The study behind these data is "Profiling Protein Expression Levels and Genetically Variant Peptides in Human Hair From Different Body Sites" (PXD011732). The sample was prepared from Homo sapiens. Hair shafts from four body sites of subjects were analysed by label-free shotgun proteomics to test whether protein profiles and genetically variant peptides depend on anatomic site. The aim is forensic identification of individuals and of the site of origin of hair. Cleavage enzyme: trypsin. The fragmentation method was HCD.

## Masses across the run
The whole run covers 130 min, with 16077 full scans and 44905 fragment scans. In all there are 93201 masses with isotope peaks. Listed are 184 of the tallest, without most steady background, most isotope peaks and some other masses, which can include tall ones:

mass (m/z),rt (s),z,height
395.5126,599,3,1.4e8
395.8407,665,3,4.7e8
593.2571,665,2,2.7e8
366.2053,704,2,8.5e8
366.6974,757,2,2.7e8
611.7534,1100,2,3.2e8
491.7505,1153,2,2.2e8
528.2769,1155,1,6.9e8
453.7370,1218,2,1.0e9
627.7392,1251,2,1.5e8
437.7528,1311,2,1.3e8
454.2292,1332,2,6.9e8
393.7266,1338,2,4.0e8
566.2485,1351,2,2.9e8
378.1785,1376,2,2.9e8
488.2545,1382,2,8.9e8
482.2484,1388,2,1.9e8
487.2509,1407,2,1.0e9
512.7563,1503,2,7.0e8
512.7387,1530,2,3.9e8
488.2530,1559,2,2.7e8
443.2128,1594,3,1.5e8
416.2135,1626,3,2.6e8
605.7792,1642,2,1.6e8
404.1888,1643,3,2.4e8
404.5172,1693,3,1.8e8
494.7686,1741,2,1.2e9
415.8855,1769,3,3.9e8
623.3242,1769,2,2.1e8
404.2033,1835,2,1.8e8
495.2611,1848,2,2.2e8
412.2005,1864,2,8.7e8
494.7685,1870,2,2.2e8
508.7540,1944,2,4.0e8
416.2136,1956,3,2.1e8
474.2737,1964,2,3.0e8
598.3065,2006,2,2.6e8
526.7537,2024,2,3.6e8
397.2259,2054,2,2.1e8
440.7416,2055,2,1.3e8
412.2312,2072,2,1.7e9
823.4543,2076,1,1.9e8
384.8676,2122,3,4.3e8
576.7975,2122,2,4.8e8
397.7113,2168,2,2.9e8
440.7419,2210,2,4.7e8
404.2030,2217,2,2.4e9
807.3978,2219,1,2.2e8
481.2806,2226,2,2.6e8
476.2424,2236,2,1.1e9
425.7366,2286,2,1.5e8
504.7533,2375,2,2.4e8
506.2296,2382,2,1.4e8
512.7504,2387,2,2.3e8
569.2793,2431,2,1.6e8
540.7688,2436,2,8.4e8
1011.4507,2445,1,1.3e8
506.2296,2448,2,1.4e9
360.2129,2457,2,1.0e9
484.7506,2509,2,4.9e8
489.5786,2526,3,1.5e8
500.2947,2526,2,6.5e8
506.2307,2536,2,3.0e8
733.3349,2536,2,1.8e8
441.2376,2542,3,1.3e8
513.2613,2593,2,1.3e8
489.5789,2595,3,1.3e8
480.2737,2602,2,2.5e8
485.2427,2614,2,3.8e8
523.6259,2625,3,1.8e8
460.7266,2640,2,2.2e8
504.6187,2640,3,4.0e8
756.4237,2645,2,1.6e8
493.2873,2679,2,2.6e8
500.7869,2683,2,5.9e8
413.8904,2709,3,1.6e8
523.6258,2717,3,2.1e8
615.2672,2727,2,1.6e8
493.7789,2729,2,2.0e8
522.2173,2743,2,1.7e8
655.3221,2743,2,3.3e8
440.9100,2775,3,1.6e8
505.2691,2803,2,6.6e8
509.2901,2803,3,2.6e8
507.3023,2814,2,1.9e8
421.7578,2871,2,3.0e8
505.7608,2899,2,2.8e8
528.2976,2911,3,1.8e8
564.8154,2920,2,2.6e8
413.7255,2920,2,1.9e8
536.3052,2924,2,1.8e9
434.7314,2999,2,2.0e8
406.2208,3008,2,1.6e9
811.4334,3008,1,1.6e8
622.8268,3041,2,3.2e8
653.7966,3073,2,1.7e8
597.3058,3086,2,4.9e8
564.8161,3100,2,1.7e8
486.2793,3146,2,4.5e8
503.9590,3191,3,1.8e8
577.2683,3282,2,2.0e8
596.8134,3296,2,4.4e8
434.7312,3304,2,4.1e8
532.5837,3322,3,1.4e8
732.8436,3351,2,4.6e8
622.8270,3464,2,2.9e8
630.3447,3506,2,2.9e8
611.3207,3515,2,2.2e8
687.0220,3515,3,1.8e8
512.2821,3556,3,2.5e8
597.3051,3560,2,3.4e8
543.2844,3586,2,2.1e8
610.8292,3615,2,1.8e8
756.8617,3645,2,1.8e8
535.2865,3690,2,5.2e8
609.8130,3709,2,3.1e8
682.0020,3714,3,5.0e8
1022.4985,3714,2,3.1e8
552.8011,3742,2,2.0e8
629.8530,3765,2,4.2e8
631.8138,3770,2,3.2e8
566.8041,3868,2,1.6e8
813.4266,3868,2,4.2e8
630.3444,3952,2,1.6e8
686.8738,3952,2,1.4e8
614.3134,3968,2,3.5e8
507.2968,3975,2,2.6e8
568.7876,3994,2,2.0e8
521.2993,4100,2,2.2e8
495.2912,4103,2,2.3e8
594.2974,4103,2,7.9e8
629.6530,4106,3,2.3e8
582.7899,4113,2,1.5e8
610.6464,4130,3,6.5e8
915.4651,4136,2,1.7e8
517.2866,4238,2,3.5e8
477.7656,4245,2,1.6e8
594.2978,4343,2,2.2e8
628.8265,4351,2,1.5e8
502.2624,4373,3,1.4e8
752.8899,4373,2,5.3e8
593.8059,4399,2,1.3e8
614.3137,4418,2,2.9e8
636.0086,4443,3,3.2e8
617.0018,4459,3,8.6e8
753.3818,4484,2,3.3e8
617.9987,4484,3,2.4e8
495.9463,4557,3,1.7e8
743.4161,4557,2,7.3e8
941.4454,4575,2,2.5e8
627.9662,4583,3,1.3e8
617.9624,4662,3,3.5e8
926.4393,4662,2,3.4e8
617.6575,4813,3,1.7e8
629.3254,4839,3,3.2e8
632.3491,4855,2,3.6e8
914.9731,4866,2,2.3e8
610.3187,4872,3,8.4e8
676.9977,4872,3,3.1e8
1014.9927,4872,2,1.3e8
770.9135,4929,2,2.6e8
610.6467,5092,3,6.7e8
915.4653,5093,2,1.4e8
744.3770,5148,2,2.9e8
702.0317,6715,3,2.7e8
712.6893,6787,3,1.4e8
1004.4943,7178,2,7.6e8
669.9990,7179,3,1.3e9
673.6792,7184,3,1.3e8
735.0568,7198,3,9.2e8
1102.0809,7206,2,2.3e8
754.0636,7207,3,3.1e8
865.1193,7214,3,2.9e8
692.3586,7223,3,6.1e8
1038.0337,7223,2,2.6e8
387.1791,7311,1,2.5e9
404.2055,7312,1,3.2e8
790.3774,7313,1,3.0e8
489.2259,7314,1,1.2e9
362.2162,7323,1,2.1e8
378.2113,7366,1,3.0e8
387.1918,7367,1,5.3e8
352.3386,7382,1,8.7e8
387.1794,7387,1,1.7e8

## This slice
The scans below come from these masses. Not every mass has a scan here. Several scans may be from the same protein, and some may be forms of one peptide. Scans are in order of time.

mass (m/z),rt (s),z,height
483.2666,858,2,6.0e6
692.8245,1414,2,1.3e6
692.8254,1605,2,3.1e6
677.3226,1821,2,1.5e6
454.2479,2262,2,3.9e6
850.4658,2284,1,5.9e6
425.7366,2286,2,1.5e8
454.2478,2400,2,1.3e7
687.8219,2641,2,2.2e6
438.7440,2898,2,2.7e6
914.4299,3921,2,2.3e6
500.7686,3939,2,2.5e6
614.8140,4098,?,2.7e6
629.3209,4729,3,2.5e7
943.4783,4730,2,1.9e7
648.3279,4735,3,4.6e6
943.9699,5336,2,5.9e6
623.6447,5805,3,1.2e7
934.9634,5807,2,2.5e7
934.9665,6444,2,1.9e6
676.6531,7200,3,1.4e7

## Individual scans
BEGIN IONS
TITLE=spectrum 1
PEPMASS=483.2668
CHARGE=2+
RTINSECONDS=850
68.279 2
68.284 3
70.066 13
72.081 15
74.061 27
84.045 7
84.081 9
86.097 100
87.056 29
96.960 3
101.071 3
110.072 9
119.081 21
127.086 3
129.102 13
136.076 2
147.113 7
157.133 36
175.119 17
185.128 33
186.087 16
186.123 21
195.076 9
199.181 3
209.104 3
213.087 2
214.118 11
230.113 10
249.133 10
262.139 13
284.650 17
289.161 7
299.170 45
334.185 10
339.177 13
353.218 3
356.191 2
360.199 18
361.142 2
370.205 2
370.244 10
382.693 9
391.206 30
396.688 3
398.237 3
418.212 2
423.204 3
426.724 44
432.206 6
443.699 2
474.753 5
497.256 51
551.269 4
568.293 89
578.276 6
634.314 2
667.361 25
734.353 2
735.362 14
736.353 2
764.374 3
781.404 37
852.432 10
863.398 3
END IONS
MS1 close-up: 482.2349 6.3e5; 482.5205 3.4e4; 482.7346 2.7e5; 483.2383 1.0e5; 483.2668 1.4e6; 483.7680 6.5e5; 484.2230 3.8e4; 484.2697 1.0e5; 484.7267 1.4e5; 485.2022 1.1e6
Candidate: LANVAHANR, probability 99%
Ion assignments: [(86.097, "L/I immonium"), (568.293, "y5"), (497.256, "y4"), (299.170, "b3"), (426.724, "y8++"), (781.404, "y7"), (157.133, "a2"), (185.128, "b2"), (391.206, "y7++"), (87.056, "N immonium"), (667.361, "y6"), (186.123, "internal NV-CO"), (360.199, "y3"), (175.119, "y1"), (284.650, "y5++"), (186.087, "internal AN"), (72.081, "V immonium"), (214.118, "internal NV"), (370.244, "a4"), (334.185, "y6++"), (249.133, "y4++"), (382.693, "y7-NH3++"), (110.072, "H immonium"), (289.161, "y2"), (474.753, "precursor-NH3++"), (551.269, "y5-NH3"), (209.104, "internal AH"), (398.237, "b4"), (764.374, "y7-NH3"), (418.212, "y8-NH3++"), (356.191, "internal ANVA")]

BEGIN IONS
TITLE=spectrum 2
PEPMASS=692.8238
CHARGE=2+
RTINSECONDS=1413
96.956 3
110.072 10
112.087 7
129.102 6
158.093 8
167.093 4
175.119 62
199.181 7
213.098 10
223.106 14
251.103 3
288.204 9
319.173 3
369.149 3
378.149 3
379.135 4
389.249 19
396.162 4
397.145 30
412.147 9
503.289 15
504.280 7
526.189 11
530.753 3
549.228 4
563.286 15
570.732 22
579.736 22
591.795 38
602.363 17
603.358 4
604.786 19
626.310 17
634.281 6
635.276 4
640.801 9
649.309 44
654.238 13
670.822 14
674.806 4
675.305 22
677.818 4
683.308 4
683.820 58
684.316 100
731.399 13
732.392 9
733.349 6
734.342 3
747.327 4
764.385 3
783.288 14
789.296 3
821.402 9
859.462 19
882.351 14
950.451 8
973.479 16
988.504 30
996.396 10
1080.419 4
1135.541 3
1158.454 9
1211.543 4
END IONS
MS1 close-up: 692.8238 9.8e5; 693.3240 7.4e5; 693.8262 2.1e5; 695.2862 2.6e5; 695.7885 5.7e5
Candidate: SNH[Carbamidomethyl]EEEVNTLR, probability 60%; [Carbamidomethyl]-SNHEEEVNTLR, probability 10%; none of these, probability 30%
Positional isomers that this scan does not fully resolve.
Ion assignments (best match): [(684.316, "precursor-NH3++"), (175.119, "y1"), (683.820, "precursor-H2O++"), (649.309, "y10++"), (389.249, "y3"), (602.363, "y5"), (503.289, "y4"), (882.351, "b7"), (783.288, "b6"), (654.238, "b5"), (731.399, "y6"), (996.396, "b8"), (110.072, "H immonium"), (640.801, "y10-NH3++"), (288.204, "y2"), (158.093, "y1-NH3"), (112.087, "R-NH3 immonium"), (396.162, "b3"), (549.228, "b9++"), (379.135, "b3-NH3"), (1080.419, "b9-NH3"), (378.149, "b3-H2O")]

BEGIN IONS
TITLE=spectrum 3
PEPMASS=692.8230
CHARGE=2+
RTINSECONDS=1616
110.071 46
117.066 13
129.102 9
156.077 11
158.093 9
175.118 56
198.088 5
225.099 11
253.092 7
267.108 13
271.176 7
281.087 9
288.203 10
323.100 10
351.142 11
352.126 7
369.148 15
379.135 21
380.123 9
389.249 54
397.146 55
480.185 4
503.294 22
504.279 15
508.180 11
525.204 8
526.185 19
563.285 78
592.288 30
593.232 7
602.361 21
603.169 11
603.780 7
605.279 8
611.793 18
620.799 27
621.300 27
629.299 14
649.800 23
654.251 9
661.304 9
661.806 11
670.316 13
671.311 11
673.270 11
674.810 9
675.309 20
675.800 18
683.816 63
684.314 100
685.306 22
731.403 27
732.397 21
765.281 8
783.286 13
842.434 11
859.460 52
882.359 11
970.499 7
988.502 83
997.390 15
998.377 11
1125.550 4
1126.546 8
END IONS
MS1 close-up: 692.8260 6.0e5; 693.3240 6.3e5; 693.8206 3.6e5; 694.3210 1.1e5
Candidate: [Carbamidomethyl]-SNHEEEVNTLR, probability 70%; SNH[Carbamidomethyl]EEEVNTLR, probability 20%
Positional isomers that this scan does not fully resolve.
Ion assignments (best match): [(684.314, "precursor-NH3++"), (683.816, "precursor-H2O++"), (175.118, "y1"), (389.249, "y3"), (110.071, "H immonium"), (621.300, "y10++ isotope"), (731.403, "y6"), (620.799, "y10++"), (503.294, "y4"), (379.135, "b3-NH3"), (602.361, "y5"), (611.793, "y10-H2O++"), (783.286, "b6"), (267.108, "internal HE"), (117.066, "a1"), (842.434, "y7-H2O"), (508.180, "b4-NH3"), (882.359, "b7"), (288.203, "y2"), (158.093, "y1-NH3"), (654.251, "b5"), (765.281, "b6-H2O"), (525.204, "b4"), (1126.546, "y9"), (271.176, "y2-NH3")]

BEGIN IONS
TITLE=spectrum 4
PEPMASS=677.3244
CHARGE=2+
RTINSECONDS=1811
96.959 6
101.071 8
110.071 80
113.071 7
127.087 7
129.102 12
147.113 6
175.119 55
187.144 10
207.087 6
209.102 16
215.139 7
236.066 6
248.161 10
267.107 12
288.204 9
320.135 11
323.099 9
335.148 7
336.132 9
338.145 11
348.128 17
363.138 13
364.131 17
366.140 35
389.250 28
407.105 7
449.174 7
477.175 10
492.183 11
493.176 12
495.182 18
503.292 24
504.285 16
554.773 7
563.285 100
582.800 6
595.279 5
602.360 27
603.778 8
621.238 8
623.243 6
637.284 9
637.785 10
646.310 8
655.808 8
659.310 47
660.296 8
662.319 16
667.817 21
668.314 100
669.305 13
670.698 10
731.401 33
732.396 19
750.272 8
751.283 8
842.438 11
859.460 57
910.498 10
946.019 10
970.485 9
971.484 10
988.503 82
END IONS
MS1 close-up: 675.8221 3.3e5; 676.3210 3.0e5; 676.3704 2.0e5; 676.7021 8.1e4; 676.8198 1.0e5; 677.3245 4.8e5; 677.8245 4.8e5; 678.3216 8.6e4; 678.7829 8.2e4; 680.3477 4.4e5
Candidate: [Delta:H(2)C(2)]-SNHEEEVNTLR, probability 85%; none of these, probability 15%
Ion assignments: [(668.314, "precursor-H2O++"), (110.071, "H immonium"), (175.119, "y1"), (731.401, "y6"), (389.250, "y3"), (602.360, "y5"), (503.292, "y4"), (348.128, "b3-NH3"), (842.438, "y7-H2O"), (477.175, "b4-NH3"), (971.484, "y8-H2O"), (288.204, "y2"), (554.773, "y9-H2O++"), (623.243, "b5")]

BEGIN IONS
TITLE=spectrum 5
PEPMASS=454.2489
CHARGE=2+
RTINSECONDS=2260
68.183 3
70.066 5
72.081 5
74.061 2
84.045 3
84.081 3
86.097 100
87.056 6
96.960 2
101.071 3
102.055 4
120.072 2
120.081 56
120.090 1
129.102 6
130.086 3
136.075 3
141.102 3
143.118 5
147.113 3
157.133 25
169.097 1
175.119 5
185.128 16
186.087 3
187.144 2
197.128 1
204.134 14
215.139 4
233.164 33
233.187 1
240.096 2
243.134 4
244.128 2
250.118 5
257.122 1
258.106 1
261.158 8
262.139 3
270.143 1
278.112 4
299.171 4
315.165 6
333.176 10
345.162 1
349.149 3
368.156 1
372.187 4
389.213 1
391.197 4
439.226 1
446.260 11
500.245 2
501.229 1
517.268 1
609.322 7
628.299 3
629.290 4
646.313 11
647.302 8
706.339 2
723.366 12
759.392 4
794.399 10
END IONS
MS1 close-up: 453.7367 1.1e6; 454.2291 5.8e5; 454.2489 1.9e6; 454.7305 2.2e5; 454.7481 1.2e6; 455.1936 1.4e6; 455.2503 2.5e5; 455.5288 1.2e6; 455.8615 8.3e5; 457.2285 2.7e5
Candidate: LANYLE[Carbamidomethyl]K, probability 75%; none of these, probability 25%
Ion assignments: [(86.097, "L/I immonium"), (157.133, "a2"), (185.128, "b2"), (723.366, "y5"), (446.260, "y3"), (333.176, "y2"), (794.399, "y6"), (609.322, "y4"), (129.102, "y1-H2O"), (87.056, "N immonium"), (315.165, "y2-H2O"), (250.118, "internal NY-CO"), (278.112, "internal NY"), (299.171, "b3"), (391.197, "internal NYL"), (136.075, "Y immonium"), (84.081, "K-NH3 immonium"), (130.086, "y1-NH3"), (349.149, "internal ANY"), (147.113, "y1"), (186.087, "internal AN"), (706.339, "y5-NH3")]

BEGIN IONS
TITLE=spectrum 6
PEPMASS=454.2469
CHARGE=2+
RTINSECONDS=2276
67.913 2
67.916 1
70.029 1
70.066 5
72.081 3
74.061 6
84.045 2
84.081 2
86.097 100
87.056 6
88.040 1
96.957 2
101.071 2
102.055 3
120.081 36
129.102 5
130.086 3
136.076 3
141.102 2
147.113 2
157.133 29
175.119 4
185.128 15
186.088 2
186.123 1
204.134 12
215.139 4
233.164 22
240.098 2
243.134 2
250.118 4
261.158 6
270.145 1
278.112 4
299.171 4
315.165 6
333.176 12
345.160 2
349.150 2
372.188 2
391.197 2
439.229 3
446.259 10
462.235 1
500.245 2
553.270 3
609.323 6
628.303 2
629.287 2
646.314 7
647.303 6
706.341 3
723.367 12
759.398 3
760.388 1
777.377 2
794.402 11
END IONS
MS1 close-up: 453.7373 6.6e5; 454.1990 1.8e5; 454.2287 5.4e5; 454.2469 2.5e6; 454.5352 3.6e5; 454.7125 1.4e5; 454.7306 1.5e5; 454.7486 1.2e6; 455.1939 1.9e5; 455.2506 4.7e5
Candidate: LANYLE[Carbamidomethyl]K, probability 75%; none of these, probability 25%
Ion assignments: [(86.097, "L/I immonium"), (157.133, "a2"), (185.128, "b2"), (333.176, "y2"), (723.367, "y5"), (794.402, "y6"), (446.259, "y3"), (315.165, "y2-H2O"), (609.323, "y4"), (87.056, "N immonium"), (129.102, "y1-H2O"), (250.118, "internal NY-CO"), (278.112, "internal NY"), (299.171, "b3"), (706.341, "y5-NH3"), (136.076, "Y immonium"), (130.086, "y1-NH3"), (391.197, "internal NYL"), (349.150, "internal ANY"), (777.377, "y6-NH3"), (84.081, "K-NH3 immonium"), (186.088, "internal AN"), (147.113, "y1"), (462.235, "b4")]

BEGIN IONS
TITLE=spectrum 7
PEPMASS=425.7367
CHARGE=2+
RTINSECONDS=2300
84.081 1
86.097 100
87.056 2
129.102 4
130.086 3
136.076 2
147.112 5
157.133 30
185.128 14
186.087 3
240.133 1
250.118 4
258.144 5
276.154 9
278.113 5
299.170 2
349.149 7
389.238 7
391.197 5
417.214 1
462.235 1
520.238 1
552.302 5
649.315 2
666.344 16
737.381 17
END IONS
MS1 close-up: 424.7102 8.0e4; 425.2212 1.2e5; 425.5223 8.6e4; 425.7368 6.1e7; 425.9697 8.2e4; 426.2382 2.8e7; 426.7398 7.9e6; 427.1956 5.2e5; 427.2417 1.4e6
Candidate: LANYLEK, probability 99%
Ion assignments: [(86.097, "L/I immonium"), (157.133, "a2"), (737.381, "y6"), (666.344, "y5"), (185.128, "b2"), (276.154, "y2"), (349.149, "internal ANY"), (389.238, "y3"), (258.144, "y2-H2O"), (391.197, "internal NYL"), (278.113, "internal NY"), (147.112, "y1"), (552.302, "y4"), (250.118, "internal NY-CO"), (129.102, "y1-H2O"), (130.086, "y1-NH3"), (186.087, "internal AN"), (87.056, "N immonium"), (649.315, "y5-NH3"), (136.076, "Y immonium"), (299.170, "b3"), (520.238, "internal NYLE"), (462.235, "b4"), (84.081, "K-NH3 immonium")]

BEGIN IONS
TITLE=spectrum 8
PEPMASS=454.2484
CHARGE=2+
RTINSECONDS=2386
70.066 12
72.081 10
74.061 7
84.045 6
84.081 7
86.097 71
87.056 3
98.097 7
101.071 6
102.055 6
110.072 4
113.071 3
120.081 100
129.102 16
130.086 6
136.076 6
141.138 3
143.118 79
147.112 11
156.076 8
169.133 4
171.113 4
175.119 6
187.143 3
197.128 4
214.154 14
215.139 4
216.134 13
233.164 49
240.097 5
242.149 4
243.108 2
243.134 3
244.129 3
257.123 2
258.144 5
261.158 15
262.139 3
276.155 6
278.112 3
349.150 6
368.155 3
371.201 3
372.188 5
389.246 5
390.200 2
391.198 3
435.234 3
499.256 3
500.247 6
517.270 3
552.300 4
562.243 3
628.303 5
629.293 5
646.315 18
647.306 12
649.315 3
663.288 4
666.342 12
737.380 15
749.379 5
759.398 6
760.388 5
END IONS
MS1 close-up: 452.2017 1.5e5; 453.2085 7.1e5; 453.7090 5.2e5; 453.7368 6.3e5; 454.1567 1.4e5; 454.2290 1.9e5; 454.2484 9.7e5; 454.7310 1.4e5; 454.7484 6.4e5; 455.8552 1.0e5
Compared with scan 7, this peptide measures about 57.02 Da heavier. Shared peaks include that scan's y1, y2, y4, y5 and y6. Shifted by that mass: scan 7's b2 to 242.149.
Candidate: [Carbamidomethyl]-LANYLEK, probability 75%; none of these, probability 25%
Ion assignments: [(143.118, "a1"), (86.097, "L/I immonium"), (129.102, "y1-H2O"), (737.380, "y6"), (214.154, "a2"), (666.342, "y5"), (147.112, "y1"), (84.081, "K-NH3 immonium"), (349.150, "internal ANY"), (276.155, "y2"), (136.076, "Y immonium"), (84.045, "E-H2O immonium"), (130.086, "y1-NH3"), (102.055, "E immonium"), (258.144, "y2-H2O"), (552.300, "y4"), (242.149, "b2"), (171.113, "b1"), (391.198, "internal NYL"), (649.315, "y5-NH3"), (87.056, "N immonium")]

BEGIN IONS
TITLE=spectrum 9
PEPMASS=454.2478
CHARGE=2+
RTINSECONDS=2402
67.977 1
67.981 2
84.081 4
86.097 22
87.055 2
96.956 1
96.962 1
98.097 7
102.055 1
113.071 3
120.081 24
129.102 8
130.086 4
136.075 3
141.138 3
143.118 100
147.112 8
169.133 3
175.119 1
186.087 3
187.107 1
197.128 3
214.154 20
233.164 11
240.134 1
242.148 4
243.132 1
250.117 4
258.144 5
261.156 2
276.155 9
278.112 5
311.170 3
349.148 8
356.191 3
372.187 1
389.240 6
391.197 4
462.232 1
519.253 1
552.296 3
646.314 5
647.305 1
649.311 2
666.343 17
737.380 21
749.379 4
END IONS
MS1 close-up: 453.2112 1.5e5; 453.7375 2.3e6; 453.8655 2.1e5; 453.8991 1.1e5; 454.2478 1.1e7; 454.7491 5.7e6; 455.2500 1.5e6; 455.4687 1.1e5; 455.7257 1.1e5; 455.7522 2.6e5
Compared with scan 7, this peptide measures about 57.02 Da heavier. Shared peaks include scan 7's y1, y2, y3, y4, y5 and y6. Moved by the same mass: that scan's b2 to 242.148, b3 to 356.191, b4 to 519.253.
Candidate: [Carbamidomethyl]-LANYLEK, probability 85%; none of these, probability 15%
Ion assignments: [(143.118, "a1"), (86.097, "L/I immonium"), (737.380, "y6"), (214.154, "a2"), (666.343, "y5"), (276.155, "y2"), (147.112, "y1"), (349.148, "internal ANY"), (129.102, "y1-H2O"), (389.240, "y3"), (278.112, "internal NY"), (258.144, "y2-H2O"), (84.081, "K-NH3 immonium"), (130.086, "y1-NH3"), (242.148, "b2"), (250.117, "internal NY-CO"), (391.197, "internal NYL"), (552.296, "y4"), (356.191, "b3"), (136.075, "Y immonium"), (186.087, "internal AN"), (87.055, "N immonium"), (649.311, "y5-NH3"), (519.253, "b4"), (243.132, "internal LE"), (462.232, "internal ANYL"), (102.055, "E immonium")]

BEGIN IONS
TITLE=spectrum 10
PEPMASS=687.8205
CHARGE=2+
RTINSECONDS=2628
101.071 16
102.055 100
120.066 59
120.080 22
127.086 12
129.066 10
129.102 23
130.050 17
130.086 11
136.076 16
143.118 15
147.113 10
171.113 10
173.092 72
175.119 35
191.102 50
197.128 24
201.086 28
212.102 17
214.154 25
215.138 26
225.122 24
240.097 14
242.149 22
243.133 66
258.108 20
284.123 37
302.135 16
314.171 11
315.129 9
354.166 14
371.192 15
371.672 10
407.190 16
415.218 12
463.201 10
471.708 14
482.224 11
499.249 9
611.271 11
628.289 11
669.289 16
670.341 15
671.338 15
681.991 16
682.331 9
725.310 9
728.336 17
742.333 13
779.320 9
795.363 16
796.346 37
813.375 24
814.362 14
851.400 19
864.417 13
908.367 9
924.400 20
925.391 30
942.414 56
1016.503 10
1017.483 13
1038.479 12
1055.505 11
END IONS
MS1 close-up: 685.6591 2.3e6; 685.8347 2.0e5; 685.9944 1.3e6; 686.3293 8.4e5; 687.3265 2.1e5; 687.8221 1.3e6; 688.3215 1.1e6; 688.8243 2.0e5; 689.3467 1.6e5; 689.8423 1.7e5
Candidate: QLEQENAELEAT, probability 99%
Ion assignments: [(102.055, "y1-H2O"), (173.092, "y2-H2O"), (243.133, "internal LE"), (120.066, "y1"), (942.414, "b8"), (191.102, "y2"), (796.346, "b7-NH3"), (925.391, "b8-NH3"), (201.086, "internal AE"), (215.138, "internal LE-CO"), (214.154, "a2"), (813.375, "b7"), (225.122, "b2-NH3"), (242.149, "b2"), (924.400, "b8-H2O"), (258.108, "internal EQ"), (795.363, "b7-H2O"), (302.135, "y3-H2O"), (101.071, "a1"), (371.192, "b3"), (354.166, "b3-NH3"), (240.097, "internal EQ-H2O"), (742.333, "b6"), (1038.479, "b9-NH3"), (415.218, "y4-H2O"), (628.289, "b5"), (314.171, "internal AEL"), (611.271, "b5-NH3"), (482.224, "b4-NH3"), (1055.505, "b9"), (315.129, "internal ENA"), (499.249, "b4"), (725.310, "b6-NH3")]

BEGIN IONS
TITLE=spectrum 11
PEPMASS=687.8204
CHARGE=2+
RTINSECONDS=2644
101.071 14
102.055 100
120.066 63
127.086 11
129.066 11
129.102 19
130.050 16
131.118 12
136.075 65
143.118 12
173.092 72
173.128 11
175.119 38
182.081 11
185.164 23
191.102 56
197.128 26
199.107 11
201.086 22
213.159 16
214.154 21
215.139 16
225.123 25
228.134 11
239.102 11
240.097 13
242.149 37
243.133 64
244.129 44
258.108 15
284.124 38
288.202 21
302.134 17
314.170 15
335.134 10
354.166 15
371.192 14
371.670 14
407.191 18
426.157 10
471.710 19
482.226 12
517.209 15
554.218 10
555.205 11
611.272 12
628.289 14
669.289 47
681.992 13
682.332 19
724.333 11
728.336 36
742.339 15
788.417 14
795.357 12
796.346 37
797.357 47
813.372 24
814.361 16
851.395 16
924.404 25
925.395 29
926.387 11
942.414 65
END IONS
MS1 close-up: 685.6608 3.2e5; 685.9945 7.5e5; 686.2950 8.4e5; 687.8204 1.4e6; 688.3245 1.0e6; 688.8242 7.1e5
The same precursor as scan 10 and at about the same time. Shared peaks include that scan's b2, b3, b5, b6, b7, b8, y1 and y2.
Candidate: QLEQENAELEAT, probability 99%
Ion assignments: [(102.055, "y1-H2O"), (173.092, "y2-H2O"), (942.414, "b8"), (243.133, "internal LE"), (120.066, "y1"), (191.102, "y2"), (242.149, "b2"), (796.346, "b7-NH3"), (925.395, "b8-NH3"), (924.404, "b8-H2O"), (225.123, "b2-NH3"), (813.372, "b7"), (201.086, "internal AE"), (214.154, "a2"), (302.134, "y3-H2O"), (215.139, "internal LE-CO"), (314.170, "internal AEL"), (258.108, "internal EQ"), (354.166, "b3-NH3"), (742.339, "b6"), (371.192, "b3"), (101.071, "a1"), (628.289, "b5"), (240.097, "internal EQ-H2O"), (482.226, "b4-NH3"), (795.357, "b7-H2O"), (611.272, "b5-NH3")]

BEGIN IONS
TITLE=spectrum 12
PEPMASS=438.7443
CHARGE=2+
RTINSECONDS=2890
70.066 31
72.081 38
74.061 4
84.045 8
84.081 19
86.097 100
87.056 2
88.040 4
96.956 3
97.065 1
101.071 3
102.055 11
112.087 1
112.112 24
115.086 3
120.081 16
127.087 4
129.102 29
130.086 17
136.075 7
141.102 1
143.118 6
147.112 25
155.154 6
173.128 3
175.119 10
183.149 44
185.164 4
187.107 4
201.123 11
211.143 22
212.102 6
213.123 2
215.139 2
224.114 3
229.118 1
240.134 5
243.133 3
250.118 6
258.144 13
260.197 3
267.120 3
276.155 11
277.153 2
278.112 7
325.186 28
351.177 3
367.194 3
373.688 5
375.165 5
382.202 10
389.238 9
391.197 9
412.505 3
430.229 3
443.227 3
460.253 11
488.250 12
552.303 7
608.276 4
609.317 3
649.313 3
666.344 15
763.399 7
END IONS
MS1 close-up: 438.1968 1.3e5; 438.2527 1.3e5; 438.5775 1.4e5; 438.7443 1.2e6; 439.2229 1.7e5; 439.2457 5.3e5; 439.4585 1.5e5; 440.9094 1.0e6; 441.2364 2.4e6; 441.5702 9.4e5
Candidate: none found

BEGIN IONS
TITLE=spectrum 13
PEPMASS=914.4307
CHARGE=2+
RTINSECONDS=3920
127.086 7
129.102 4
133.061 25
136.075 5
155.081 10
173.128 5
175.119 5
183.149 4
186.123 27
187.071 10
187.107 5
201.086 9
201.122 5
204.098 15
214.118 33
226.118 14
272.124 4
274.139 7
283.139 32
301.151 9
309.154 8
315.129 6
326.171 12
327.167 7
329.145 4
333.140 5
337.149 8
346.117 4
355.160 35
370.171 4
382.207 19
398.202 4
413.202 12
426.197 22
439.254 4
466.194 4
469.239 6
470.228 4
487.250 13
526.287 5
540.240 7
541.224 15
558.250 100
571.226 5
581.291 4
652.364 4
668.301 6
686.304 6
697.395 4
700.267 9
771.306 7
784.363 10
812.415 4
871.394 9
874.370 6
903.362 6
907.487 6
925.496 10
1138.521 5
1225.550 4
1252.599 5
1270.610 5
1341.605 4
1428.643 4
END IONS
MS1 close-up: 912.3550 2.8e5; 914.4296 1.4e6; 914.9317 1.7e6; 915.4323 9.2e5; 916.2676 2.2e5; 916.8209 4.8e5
Candidate: NVSVSPIDIGC[Carbamidomethyl]QPGAEAN, probability 99%
Ion assignments: [(558.250, "y6"), (355.160, "internal PGAE"), (214.118, "b2"), (283.139, "b3-H2O"), (186.123, "a2"), (133.061, "y1"), (426.197, "internal PGAEA"), (382.207, "b4-H2O"), (204.098, "y2"), (541.224, "y6-NH3"), (226.118, "internal QP"), (487.250, "b5"), (326.171, "internal PID"), (413.202, "internal SPID"), (187.071, "y2-NH3"), (155.081, "internal PG"), (925.496, "b9"), (201.086, "internal AE"), (301.151, "b3"), (274.139, "internal SVS"), (540.240, "y6-H2O"), (127.086, "internal PG-CO"), (469.239, "b5-H2O"), (907.487, "b9-H2O"), (686.304, "y7"), (315.129, "y3-H2O"), (903.362, "y9"), (668.301, "y7-H2O"), (1270.610, "b12"), (333.140, "y3"), (187.107, "internal VS"), (1252.599, "b12-H2O"), (346.117, "internal GC[Carbamidomethyl]Q"), (1341.605, "y13"), (329.145, "internal GAEA"), (1428.643, "y14"), (812.415, "b8"), (439.254, "internal PIDI"), (272.124, "internal AEA"), (470.228, "b5-NH3")]

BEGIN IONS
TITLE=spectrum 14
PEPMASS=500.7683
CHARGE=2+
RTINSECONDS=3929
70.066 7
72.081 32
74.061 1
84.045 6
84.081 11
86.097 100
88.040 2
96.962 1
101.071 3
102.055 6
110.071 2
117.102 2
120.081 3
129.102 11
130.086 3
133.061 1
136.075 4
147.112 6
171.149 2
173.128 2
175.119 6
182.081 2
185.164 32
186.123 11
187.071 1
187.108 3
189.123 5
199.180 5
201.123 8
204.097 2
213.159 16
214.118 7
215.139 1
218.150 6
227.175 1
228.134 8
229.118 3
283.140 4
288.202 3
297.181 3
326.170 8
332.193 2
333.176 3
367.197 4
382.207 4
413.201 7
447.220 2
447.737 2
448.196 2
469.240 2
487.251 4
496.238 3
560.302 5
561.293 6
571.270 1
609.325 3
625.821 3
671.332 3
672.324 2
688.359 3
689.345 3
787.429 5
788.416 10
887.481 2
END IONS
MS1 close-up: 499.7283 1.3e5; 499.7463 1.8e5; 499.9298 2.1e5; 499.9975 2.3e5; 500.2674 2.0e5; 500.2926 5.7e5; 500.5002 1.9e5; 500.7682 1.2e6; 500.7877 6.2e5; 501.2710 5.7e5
Candidate: NVSVSPIDIG, probability 30%; none of these, probability 70%
Ion assignments: [(86.097, "L/I immonium"), (72.081, "V immonium"), (186.123, "a2"), (326.170, "internal PID"), (201.123, "internal ID-CO"), (413.201, "internal SPID"), (214.118, "b2"), (70.066, "P immonium"), (787.429, "y8"), (189.123, "y2"), (382.207, "b4-H2O"), (487.251, "b5"), (283.140, "b3-H2O"), (187.108, "internal VS"), (229.118, "internal ID"), (469.240, "b5-H2O"), (88.040, "D immonium")]

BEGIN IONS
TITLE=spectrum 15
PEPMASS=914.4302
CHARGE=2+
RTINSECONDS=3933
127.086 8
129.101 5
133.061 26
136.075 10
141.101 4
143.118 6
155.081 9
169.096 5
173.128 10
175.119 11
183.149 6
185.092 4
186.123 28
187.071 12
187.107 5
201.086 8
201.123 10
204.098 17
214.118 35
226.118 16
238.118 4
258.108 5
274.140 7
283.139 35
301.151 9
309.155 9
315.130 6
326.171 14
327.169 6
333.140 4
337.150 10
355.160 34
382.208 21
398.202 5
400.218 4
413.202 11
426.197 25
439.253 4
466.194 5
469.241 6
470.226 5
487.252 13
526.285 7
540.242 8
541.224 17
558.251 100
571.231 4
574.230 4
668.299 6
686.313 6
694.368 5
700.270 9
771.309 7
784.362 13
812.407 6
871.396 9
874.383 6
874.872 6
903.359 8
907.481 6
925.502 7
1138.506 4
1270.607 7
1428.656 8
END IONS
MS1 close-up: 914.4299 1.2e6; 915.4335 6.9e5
The same precursor as scan 13 and at about the same time. Shared peaks include that scan's b12, y1, y2, y3, y6, y7, y9 and y14.
Candidate: NVSVSPIDIGC[Carbamidomethyl]QPGAEAN, probability 99%
Ion assignments: [(558.251, "y6"), (283.139, "b3-H2O"), (214.118, "b2"), (355.160, "internal PGAE"), (186.123, "a2"), (133.061, "y1"), (426.197, "internal PGAEA"), (382.208, "b4-H2O"), (541.224, "y6-NH3"), (204.098, "y2"), (226.118, "internal QP"), (326.171, "internal PID"), (487.252, "b5"), (187.071, "y2-NH3"), (413.202, "internal SPID"), (301.151, "b3"), (155.081, "internal PG"), (540.242, "y6-H2O"), (127.086, "internal PG-CO"), (903.359, "y9"), (1428.656, "y14"), (201.086, "internal AE"), (274.140, "internal SVS"), (1270.607, "b12"), (925.502, "b9"), (315.130, "y3-H2O"), (812.407, "b8"), (668.299, "y7-H2O"), (686.313, "y7"), (907.481, "b9-H2O"), (469.241, "b5-H2O"), (470.226, "b5-NH3"), (258.108, "internal GAE"), (187.107, "internal VS"), (169.096, "internal VS-H2O"), (185.092, "internal SP"), (333.140, "y3"), (400.218, "b4"), (439.253, "internal PIDI")]

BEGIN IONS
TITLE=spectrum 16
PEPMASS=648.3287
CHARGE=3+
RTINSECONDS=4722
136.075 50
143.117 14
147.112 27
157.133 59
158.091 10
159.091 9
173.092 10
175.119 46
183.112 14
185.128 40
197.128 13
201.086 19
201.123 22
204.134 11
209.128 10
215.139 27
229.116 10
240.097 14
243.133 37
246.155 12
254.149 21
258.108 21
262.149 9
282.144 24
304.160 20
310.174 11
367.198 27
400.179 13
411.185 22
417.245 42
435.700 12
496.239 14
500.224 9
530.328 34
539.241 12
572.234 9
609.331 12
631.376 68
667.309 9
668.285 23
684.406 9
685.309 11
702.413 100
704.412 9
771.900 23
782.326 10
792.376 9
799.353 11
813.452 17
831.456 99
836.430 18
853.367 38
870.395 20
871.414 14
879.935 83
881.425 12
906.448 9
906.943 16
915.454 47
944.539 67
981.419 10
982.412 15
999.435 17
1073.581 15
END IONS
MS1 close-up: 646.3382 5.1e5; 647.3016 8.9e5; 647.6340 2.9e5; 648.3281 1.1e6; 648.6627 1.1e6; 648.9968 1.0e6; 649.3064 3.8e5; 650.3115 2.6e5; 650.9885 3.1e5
Candidate: QLE[Carbamidomethyl]QENAELEATLLER, probability 35%; none of these, probability 65%
Ion assignments: [(702.413, "y6"), (831.456, "y7"), (631.376, "y5"), (944.539, "y8"), (175.119, "y1"), (417.245, "y3"), (853.367, "b7-NH3"), (243.133, "internal EL"), (530.328, "y4"), (215.139, "internal TL"), (668.285, "b5-NH3"), (411.185, "b3-NH3"), (258.108, "internal QE"), (304.160, "y2"), (870.395, "b7"), (201.086, "internal AE"), (999.435, "b8"), (813.452, "y7-H2O"), (1073.581, "y9"), (982.412, "b8-NH3"), (240.097, "internal QE-H2O"), (197.128, "internal TL-H2O"), (539.241, "b4-NH3"), (799.353, "b6"), (685.309, "b5"), (173.092, "internal AT"), (782.326, "b6-NH3"), (158.091, "y1-NH3"), (981.419, "b8-H2O"), (209.128, "y3++"), (684.406, "y6-H2O"), (667.309, "b5-H2O")]

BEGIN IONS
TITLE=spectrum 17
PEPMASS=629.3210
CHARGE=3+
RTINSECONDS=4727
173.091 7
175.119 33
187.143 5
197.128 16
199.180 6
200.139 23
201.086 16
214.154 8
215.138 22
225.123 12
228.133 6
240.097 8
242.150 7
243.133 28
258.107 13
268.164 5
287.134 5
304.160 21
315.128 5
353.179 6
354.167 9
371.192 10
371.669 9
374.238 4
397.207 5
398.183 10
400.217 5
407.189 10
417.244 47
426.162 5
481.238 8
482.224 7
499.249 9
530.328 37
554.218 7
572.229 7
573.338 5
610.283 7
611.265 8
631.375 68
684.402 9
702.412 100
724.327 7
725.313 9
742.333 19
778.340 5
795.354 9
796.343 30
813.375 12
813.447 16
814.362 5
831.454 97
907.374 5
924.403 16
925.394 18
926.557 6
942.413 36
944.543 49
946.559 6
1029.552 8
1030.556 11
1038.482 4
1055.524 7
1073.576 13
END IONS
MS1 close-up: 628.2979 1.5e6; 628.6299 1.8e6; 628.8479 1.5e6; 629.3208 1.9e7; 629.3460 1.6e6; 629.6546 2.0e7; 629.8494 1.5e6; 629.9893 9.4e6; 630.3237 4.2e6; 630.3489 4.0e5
Relative to scan 10, the neutral mass is about 511.31 Da heavier. Recurring here: that scan's b2, b3, b4, b6, b7 and b8. Shifted by that mass: that scan's y1 to 631.375 (y5 here), y2 to 702.412 (y6 here).
Candidate: QLEQENAELEATLLER, probability 99%
Ion assignments: [(702.412, "y6"), (831.454, "y7"), (631.375, "y5"), (944.543, "y8"), (417.244, "y3"), (530.328, "y4"), (942.413, "b8"), (175.119, "y1"), (796.343, "b7-NH3"), (243.133, "internal LE"), (215.138, "internal TL"), (304.160, "y2"), (742.333, "b6"), (925.394, "b8-NH3"), (813.447, "y7-H2O"), (924.403, "b8-H2O"), (197.128, "internal TL-H2O"), (201.086, "internal AE"), (1073.576, "y9"), (258.107, "internal EQ"), (225.123, "b2-NH3"), (813.375, "b7"), (371.192, "b3"), (684.402, "y6-H2O"), (725.313, "b6-NH3"), (354.167, "b3-NH3"), (795.354, "b7-H2O"), (499.249, "b4"), (611.265, "b5-NH3"), (481.238, "b4-H2O"), (214.154, "a2"), (240.097, "internal EQ-H2O"), (173.091, "internal AT"), (724.327, "b6-H2O"), (242.150, "b2"), (482.224, "b4-NH3"), (610.283, "b5-H2O"), (353.179, "b3-H2O"), (315.128, "internal ENA"), (187.143, "internal TL-CO"), (287.134, "y2-NH3"), (400.217, "y3-NH3")]

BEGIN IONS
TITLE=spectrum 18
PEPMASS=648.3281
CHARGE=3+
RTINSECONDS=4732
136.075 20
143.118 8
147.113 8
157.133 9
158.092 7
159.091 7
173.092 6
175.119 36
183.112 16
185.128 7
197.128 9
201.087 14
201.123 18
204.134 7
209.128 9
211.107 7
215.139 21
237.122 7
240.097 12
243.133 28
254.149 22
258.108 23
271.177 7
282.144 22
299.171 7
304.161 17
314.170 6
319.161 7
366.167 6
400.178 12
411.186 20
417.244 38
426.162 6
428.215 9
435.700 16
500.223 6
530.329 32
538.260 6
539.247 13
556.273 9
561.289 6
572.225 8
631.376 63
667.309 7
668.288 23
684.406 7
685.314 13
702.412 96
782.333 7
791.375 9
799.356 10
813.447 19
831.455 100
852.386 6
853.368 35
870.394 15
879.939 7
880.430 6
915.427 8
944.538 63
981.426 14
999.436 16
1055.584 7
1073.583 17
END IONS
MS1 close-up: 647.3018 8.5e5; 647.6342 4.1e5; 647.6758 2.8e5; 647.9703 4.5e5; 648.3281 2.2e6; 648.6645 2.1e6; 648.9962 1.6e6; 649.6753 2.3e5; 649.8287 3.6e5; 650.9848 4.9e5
Candidate: no confident match

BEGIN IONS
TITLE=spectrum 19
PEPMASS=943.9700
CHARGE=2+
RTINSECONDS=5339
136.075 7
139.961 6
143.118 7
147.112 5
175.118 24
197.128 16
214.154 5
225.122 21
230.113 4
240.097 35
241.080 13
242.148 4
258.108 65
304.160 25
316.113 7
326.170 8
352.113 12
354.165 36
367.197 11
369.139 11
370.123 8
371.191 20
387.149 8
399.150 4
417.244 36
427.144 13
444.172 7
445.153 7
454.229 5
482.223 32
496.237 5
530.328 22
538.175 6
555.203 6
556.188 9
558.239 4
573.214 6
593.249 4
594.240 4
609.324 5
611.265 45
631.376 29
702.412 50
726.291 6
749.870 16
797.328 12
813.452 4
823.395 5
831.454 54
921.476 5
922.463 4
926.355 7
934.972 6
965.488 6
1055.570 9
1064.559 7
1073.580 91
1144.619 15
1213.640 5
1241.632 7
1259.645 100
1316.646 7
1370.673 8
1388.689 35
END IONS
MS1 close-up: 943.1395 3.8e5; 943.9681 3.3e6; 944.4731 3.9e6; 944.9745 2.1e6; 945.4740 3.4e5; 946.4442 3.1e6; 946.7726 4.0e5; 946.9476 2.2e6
Against scan 17, the neutral mass is about 0.98 Da heavier. Recurring here: that scan's y1, y2, y3, y4, y5, y6, y7 and y9.
Candidate: QLEQEN[Deamidated]AELEATLLER, probability 99%
Ion assignments: [(1259.645, "y11"), (1073.580, "y9"), (258.108, "internal EQ"), (831.454, "y7"), (702.412, "y6"), (611.265, "b5-NH3"), (417.244, "y3"), (354.165, "b3-NH3"), (240.097, "internal EQ-H2O"), (1388.689, "y12"), (482.223, "b4-NH3"), (631.376, "y5"), (304.160, "y2"), (175.118, "y1"), (530.328, "y4"), (225.122, "b2-NH3"), (371.191, "b3"), (749.870, "y13-H2O++"), (1144.619, "y10"), (797.328, "b7-NH3"), (369.139, "internal EQE-H2O"), (1055.570, "y9-H2O"), (1370.673, "y12-H2O"), (387.149, "internal EQE"), (445.153, "internal EN[Deamidated]AE"), (444.172, "internal QEN[Deamidated]A"), (1241.632, "y11-H2O"), (316.113, "internal EN[Deamidated]A"), (934.972, "precursor-H2O++"), (726.291, "b6-NH3"), (214.154, "a2"), (823.395, "y14++"), (242.148, "b2"), (813.452, "y7-H2O"), (230.113, "internal EQ-CO")]

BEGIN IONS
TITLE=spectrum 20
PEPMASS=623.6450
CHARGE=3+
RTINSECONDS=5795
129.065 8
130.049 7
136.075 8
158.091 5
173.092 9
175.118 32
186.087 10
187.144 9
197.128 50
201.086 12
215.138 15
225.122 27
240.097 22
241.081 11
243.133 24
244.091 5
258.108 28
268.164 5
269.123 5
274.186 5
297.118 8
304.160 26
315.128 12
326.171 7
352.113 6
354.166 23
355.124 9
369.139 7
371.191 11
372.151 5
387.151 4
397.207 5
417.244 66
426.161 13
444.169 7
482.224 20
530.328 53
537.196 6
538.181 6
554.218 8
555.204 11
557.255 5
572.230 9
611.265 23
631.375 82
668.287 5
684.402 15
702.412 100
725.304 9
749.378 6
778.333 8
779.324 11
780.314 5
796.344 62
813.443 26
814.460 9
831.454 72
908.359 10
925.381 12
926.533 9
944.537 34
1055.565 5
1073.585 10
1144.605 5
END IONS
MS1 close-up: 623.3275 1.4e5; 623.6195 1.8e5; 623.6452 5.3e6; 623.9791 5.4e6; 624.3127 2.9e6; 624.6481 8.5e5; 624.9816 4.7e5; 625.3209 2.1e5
Relative to scan 17, the neutral mass is about 17.03 Da lighter. Shared peaks include that scan's y2, y3, y4, y5, y6, y7, y8 and y9. Shifted by that mass: that scan's b2 to 225.122, b3 to 354.166, b4 to 482.224, b6 to 725.304, b7 to 796.344.
Candidate: [Gln->pyro-Glu]-QLEQENAELEATLLER, probability 99%
Ion assignments: [(702.412, "y6"), (631.375, "y5"), (831.454, "y7"), (417.244, "y3"), (796.344, "b7"), (530.328, "y4"), (197.128, "a2"), (944.537, "y8"), (175.118, "y1"), (258.108, "internal EQ"), (225.122, "b2"), (304.160, "y2"), (813.443, "y7-H2O"), (243.133, "internal LE"), (611.265, "b5"), (354.166, "b3"), (240.097, "internal EQ-H2O"), (482.224, "b4"), (684.402, "y6-H2O"), (215.138, "internal TL"), (315.128, "internal ENA"), (201.086, "internal AE"), (925.381, "b8"), (779.324, "b7-NH3"), (371.191, "internal LEQ"), (1073.585, "y9"), (186.087, "internal NA"), (908.359, "b8-NH3"), (187.144, "internal TL-CO"), (725.304, "b6"), (173.092, "internal AT"), (926.533, "y8-H2O"), (778.333, "b7-H2O"), (297.118, "internal ENA-H2O"), (326.171, "a3"), (444.169, "internal ENAE"), (369.139, "internal EQE-H2O"), (749.378, "y13-H2O++"), (372.151, "internal QEN"), (158.091, "y1-NH3"), (1055.565, "y9-H2O"), (244.091, "internal EN"), (387.151, "internal EQE")]

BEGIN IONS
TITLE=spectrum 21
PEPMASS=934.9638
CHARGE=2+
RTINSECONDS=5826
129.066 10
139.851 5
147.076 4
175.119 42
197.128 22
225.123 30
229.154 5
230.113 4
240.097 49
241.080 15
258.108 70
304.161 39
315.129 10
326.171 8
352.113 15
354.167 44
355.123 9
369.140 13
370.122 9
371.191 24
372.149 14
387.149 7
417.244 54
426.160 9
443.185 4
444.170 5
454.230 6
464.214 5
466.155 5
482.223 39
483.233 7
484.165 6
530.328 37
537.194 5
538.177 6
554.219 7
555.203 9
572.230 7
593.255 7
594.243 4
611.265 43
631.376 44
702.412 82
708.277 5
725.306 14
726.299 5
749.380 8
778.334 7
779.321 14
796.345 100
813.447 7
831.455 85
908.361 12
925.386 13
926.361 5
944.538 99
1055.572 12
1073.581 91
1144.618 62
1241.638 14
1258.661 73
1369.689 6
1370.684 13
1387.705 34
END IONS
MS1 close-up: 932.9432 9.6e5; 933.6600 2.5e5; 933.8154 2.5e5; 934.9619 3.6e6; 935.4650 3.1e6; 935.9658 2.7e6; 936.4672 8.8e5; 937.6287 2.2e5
The same neutral mass as scan 20, in a different charge state. Recurring here: that scan's y2, y3, y4, y5, y6, y7, y8 and y9.
Candidate: [Gln->pyro-Glu]-QLEQENAELEATLLER, probability 99%
Ion assignments: [(796.345, "b7"), (944.538, "y8"), (1073.581, "y9"), (831.455, "y7"), (702.412, "y6"), (1258.661, "y11"), (258.108, "internal EQ"), (1144.618, "y10"), (417.244, "y3"), (240.097, "internal EQ-H2O"), (631.376, "y5"), (354.167, "b3"), (611.265, "b5"), (175.119, "y1"), (482.223, "b4"), (304.161, "y2"), (530.328, "y4"), (1387.705, "y12"), (225.123, "b2"), (371.191, "internal LEQ"), (197.128, "a2"), (779.321, "b7-NH3"), (1241.638, "y11-NH3"), (372.149, "internal QEN"), (725.306, "b6"), (925.386, "b8"), (369.140, "internal EQE-H2O"), (1370.684, "y12-NH3"), (1055.572, "y9-H2O"), (908.361, "b8-NH3"), (315.129, "internal ENA"), (749.380, "y13-H2O++"), (326.171, "a3"), (778.334, "b7-H2O"), (813.447, "y7-H2O"), (593.255, "b5-H2O"), (387.149, "internal EQE"), (1369.689, "y12-H2O"), (454.230, "a4"), (708.277, "b6-NH3"), (464.214, "b4-H2O"), (444.170, "internal ENAE"), (443.185, "internal QENA"), (230.113, "internal EQ-CO"), (594.243, "b5-NH3")]

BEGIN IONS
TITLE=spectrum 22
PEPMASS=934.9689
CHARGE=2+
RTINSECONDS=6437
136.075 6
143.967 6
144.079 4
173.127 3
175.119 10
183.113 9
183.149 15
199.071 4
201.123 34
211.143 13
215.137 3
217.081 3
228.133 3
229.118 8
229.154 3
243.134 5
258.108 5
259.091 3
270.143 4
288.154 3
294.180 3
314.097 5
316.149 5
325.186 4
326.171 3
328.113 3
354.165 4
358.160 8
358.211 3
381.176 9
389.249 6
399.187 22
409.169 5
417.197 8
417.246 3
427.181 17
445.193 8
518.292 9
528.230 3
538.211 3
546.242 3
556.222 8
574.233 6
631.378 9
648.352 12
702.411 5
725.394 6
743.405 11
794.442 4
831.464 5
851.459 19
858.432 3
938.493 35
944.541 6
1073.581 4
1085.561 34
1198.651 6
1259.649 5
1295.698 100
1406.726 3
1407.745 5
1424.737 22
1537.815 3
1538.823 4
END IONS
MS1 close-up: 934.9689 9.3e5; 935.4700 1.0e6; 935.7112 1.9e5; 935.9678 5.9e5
Candidate: QLEQEN[Ammonia-loss]AELEATLLER, probability 20%; Q[Ammonia-loss]LEQENAELEATLLER, probability 10%; QLEQ[Ammonia-loss]ENAELEATLLER, probability 5%; none of these, probability 65%
Positional isomers that this scan does not fully resolve.
Ion assignments (best match): [(175.119, "y1"), (631.378, "y5"), (944.541, "y8"), (702.411, "y6"), (831.464, "y7"), (1073.581, "y9"), (354.165, "b3-NH3"), (417.246, "y3")]

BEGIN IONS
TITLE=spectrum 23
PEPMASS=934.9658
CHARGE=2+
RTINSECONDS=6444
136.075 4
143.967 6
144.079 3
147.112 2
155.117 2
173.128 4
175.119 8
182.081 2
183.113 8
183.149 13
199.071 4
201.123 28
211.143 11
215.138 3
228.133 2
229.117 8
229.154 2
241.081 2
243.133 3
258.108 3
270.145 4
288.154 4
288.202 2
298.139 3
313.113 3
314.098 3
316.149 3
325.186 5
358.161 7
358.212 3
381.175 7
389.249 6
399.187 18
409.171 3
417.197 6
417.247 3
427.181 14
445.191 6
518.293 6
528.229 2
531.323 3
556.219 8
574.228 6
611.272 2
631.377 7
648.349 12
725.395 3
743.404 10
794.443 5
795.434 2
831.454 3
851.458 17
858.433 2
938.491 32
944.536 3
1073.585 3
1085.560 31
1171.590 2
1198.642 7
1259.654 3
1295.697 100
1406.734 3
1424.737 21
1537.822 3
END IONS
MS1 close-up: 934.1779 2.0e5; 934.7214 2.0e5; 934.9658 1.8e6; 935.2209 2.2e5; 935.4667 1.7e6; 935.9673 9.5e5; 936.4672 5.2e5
Candidate: QLEQEN[Ammonia-loss]AELEATLLER, probability 25%; Q[Ammonia-loss]LEQENAELEATLLER, probability 5%; QLEQ[Ammonia-loss]ENAELEATLLER, probability 5%; none of these, probability 65%
Positional isomers that this scan does not fully resolve.
Ion assignments (best match): [(175.119, "y1"), (631.377, "y5"), (944.536, "y8"), (1073.585, "y9"), (417.247, "y3"), (831.454, "y7"), (611.272, "b5-NH3")]

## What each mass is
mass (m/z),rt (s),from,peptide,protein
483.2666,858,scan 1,LANVAHANR,KRT38 (or a close relative)
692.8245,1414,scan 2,SNH[Carbamidomethyl]EEEVNTLR (uncertain),-
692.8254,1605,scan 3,[Carbamidomethyl]-SNHEEEVNTLR (site uncertain),-
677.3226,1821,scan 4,[Delta:H(2)C(2)]-SNHEEEVNTLR,-
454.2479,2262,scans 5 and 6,LANYLE[Carbamidomethyl]K (uncertain),"KRT38 (or a close relative), if the peptide is right"
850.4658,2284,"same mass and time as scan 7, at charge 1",LANYLEK,KRT38 (or a close relative)
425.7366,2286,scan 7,LANYLEK,KRT38 (or a close relative)
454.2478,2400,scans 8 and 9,[Carbamidomethyl]-LANYLEK,KRT38 (or a close relative)
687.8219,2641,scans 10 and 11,QLEQENAELEAT,KRT38 (or a close relative)
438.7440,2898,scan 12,unlabelled,-
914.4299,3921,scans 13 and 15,NVSVSPIDIGC[Carbamidomethyl]QPGAEAN,KRT38 (or a close relative)
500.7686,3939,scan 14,NVSVSPIDIG (only a guess),"KRT38 (or a close relative), if the peptide is right"
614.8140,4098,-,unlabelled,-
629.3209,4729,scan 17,QLEQENAELEATLLER,KRT38 (or a close relative)
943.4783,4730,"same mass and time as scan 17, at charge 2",QLEQENAELEATLLER,KRT38 (or a close relative)
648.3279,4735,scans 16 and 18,QLE[Carbamidomethyl]QENAELEATLLER (only a guess),"KRT38 (or a close relative), if the peptide is right"
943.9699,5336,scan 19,QLEQEN[Deamidated]AELEATLLER,KRT38 (or a close relative)
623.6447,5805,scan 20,[Gln->pyro-Glu]-QLEQENAELEATLLER,KRT38 (or a close relative)
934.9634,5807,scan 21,[Gln->pyro-Glu]-QLEQENAELEATLLER,KRT38 (or a close relative)
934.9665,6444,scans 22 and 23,QLEQEN[Ammonia-loss]AELEATLLER (only a guess),"KRT38 (or a close relative), if the peptide is right"
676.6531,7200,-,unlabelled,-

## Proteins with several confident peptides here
- Scans 1, 7, 9, 10, 11, 13, 15, 17, 19, 20 and 21: 5 peptides of Keratin, type I cuticular Ha8 (KRT38, O76015). These scans cover residues 22-39, 46-54, 115-121 and 124-139 of its 456 residues. 2 of the peptides could also come from a close relative. Scans 5, 6, 8, 14, 16, 22 and 23 may belong here too.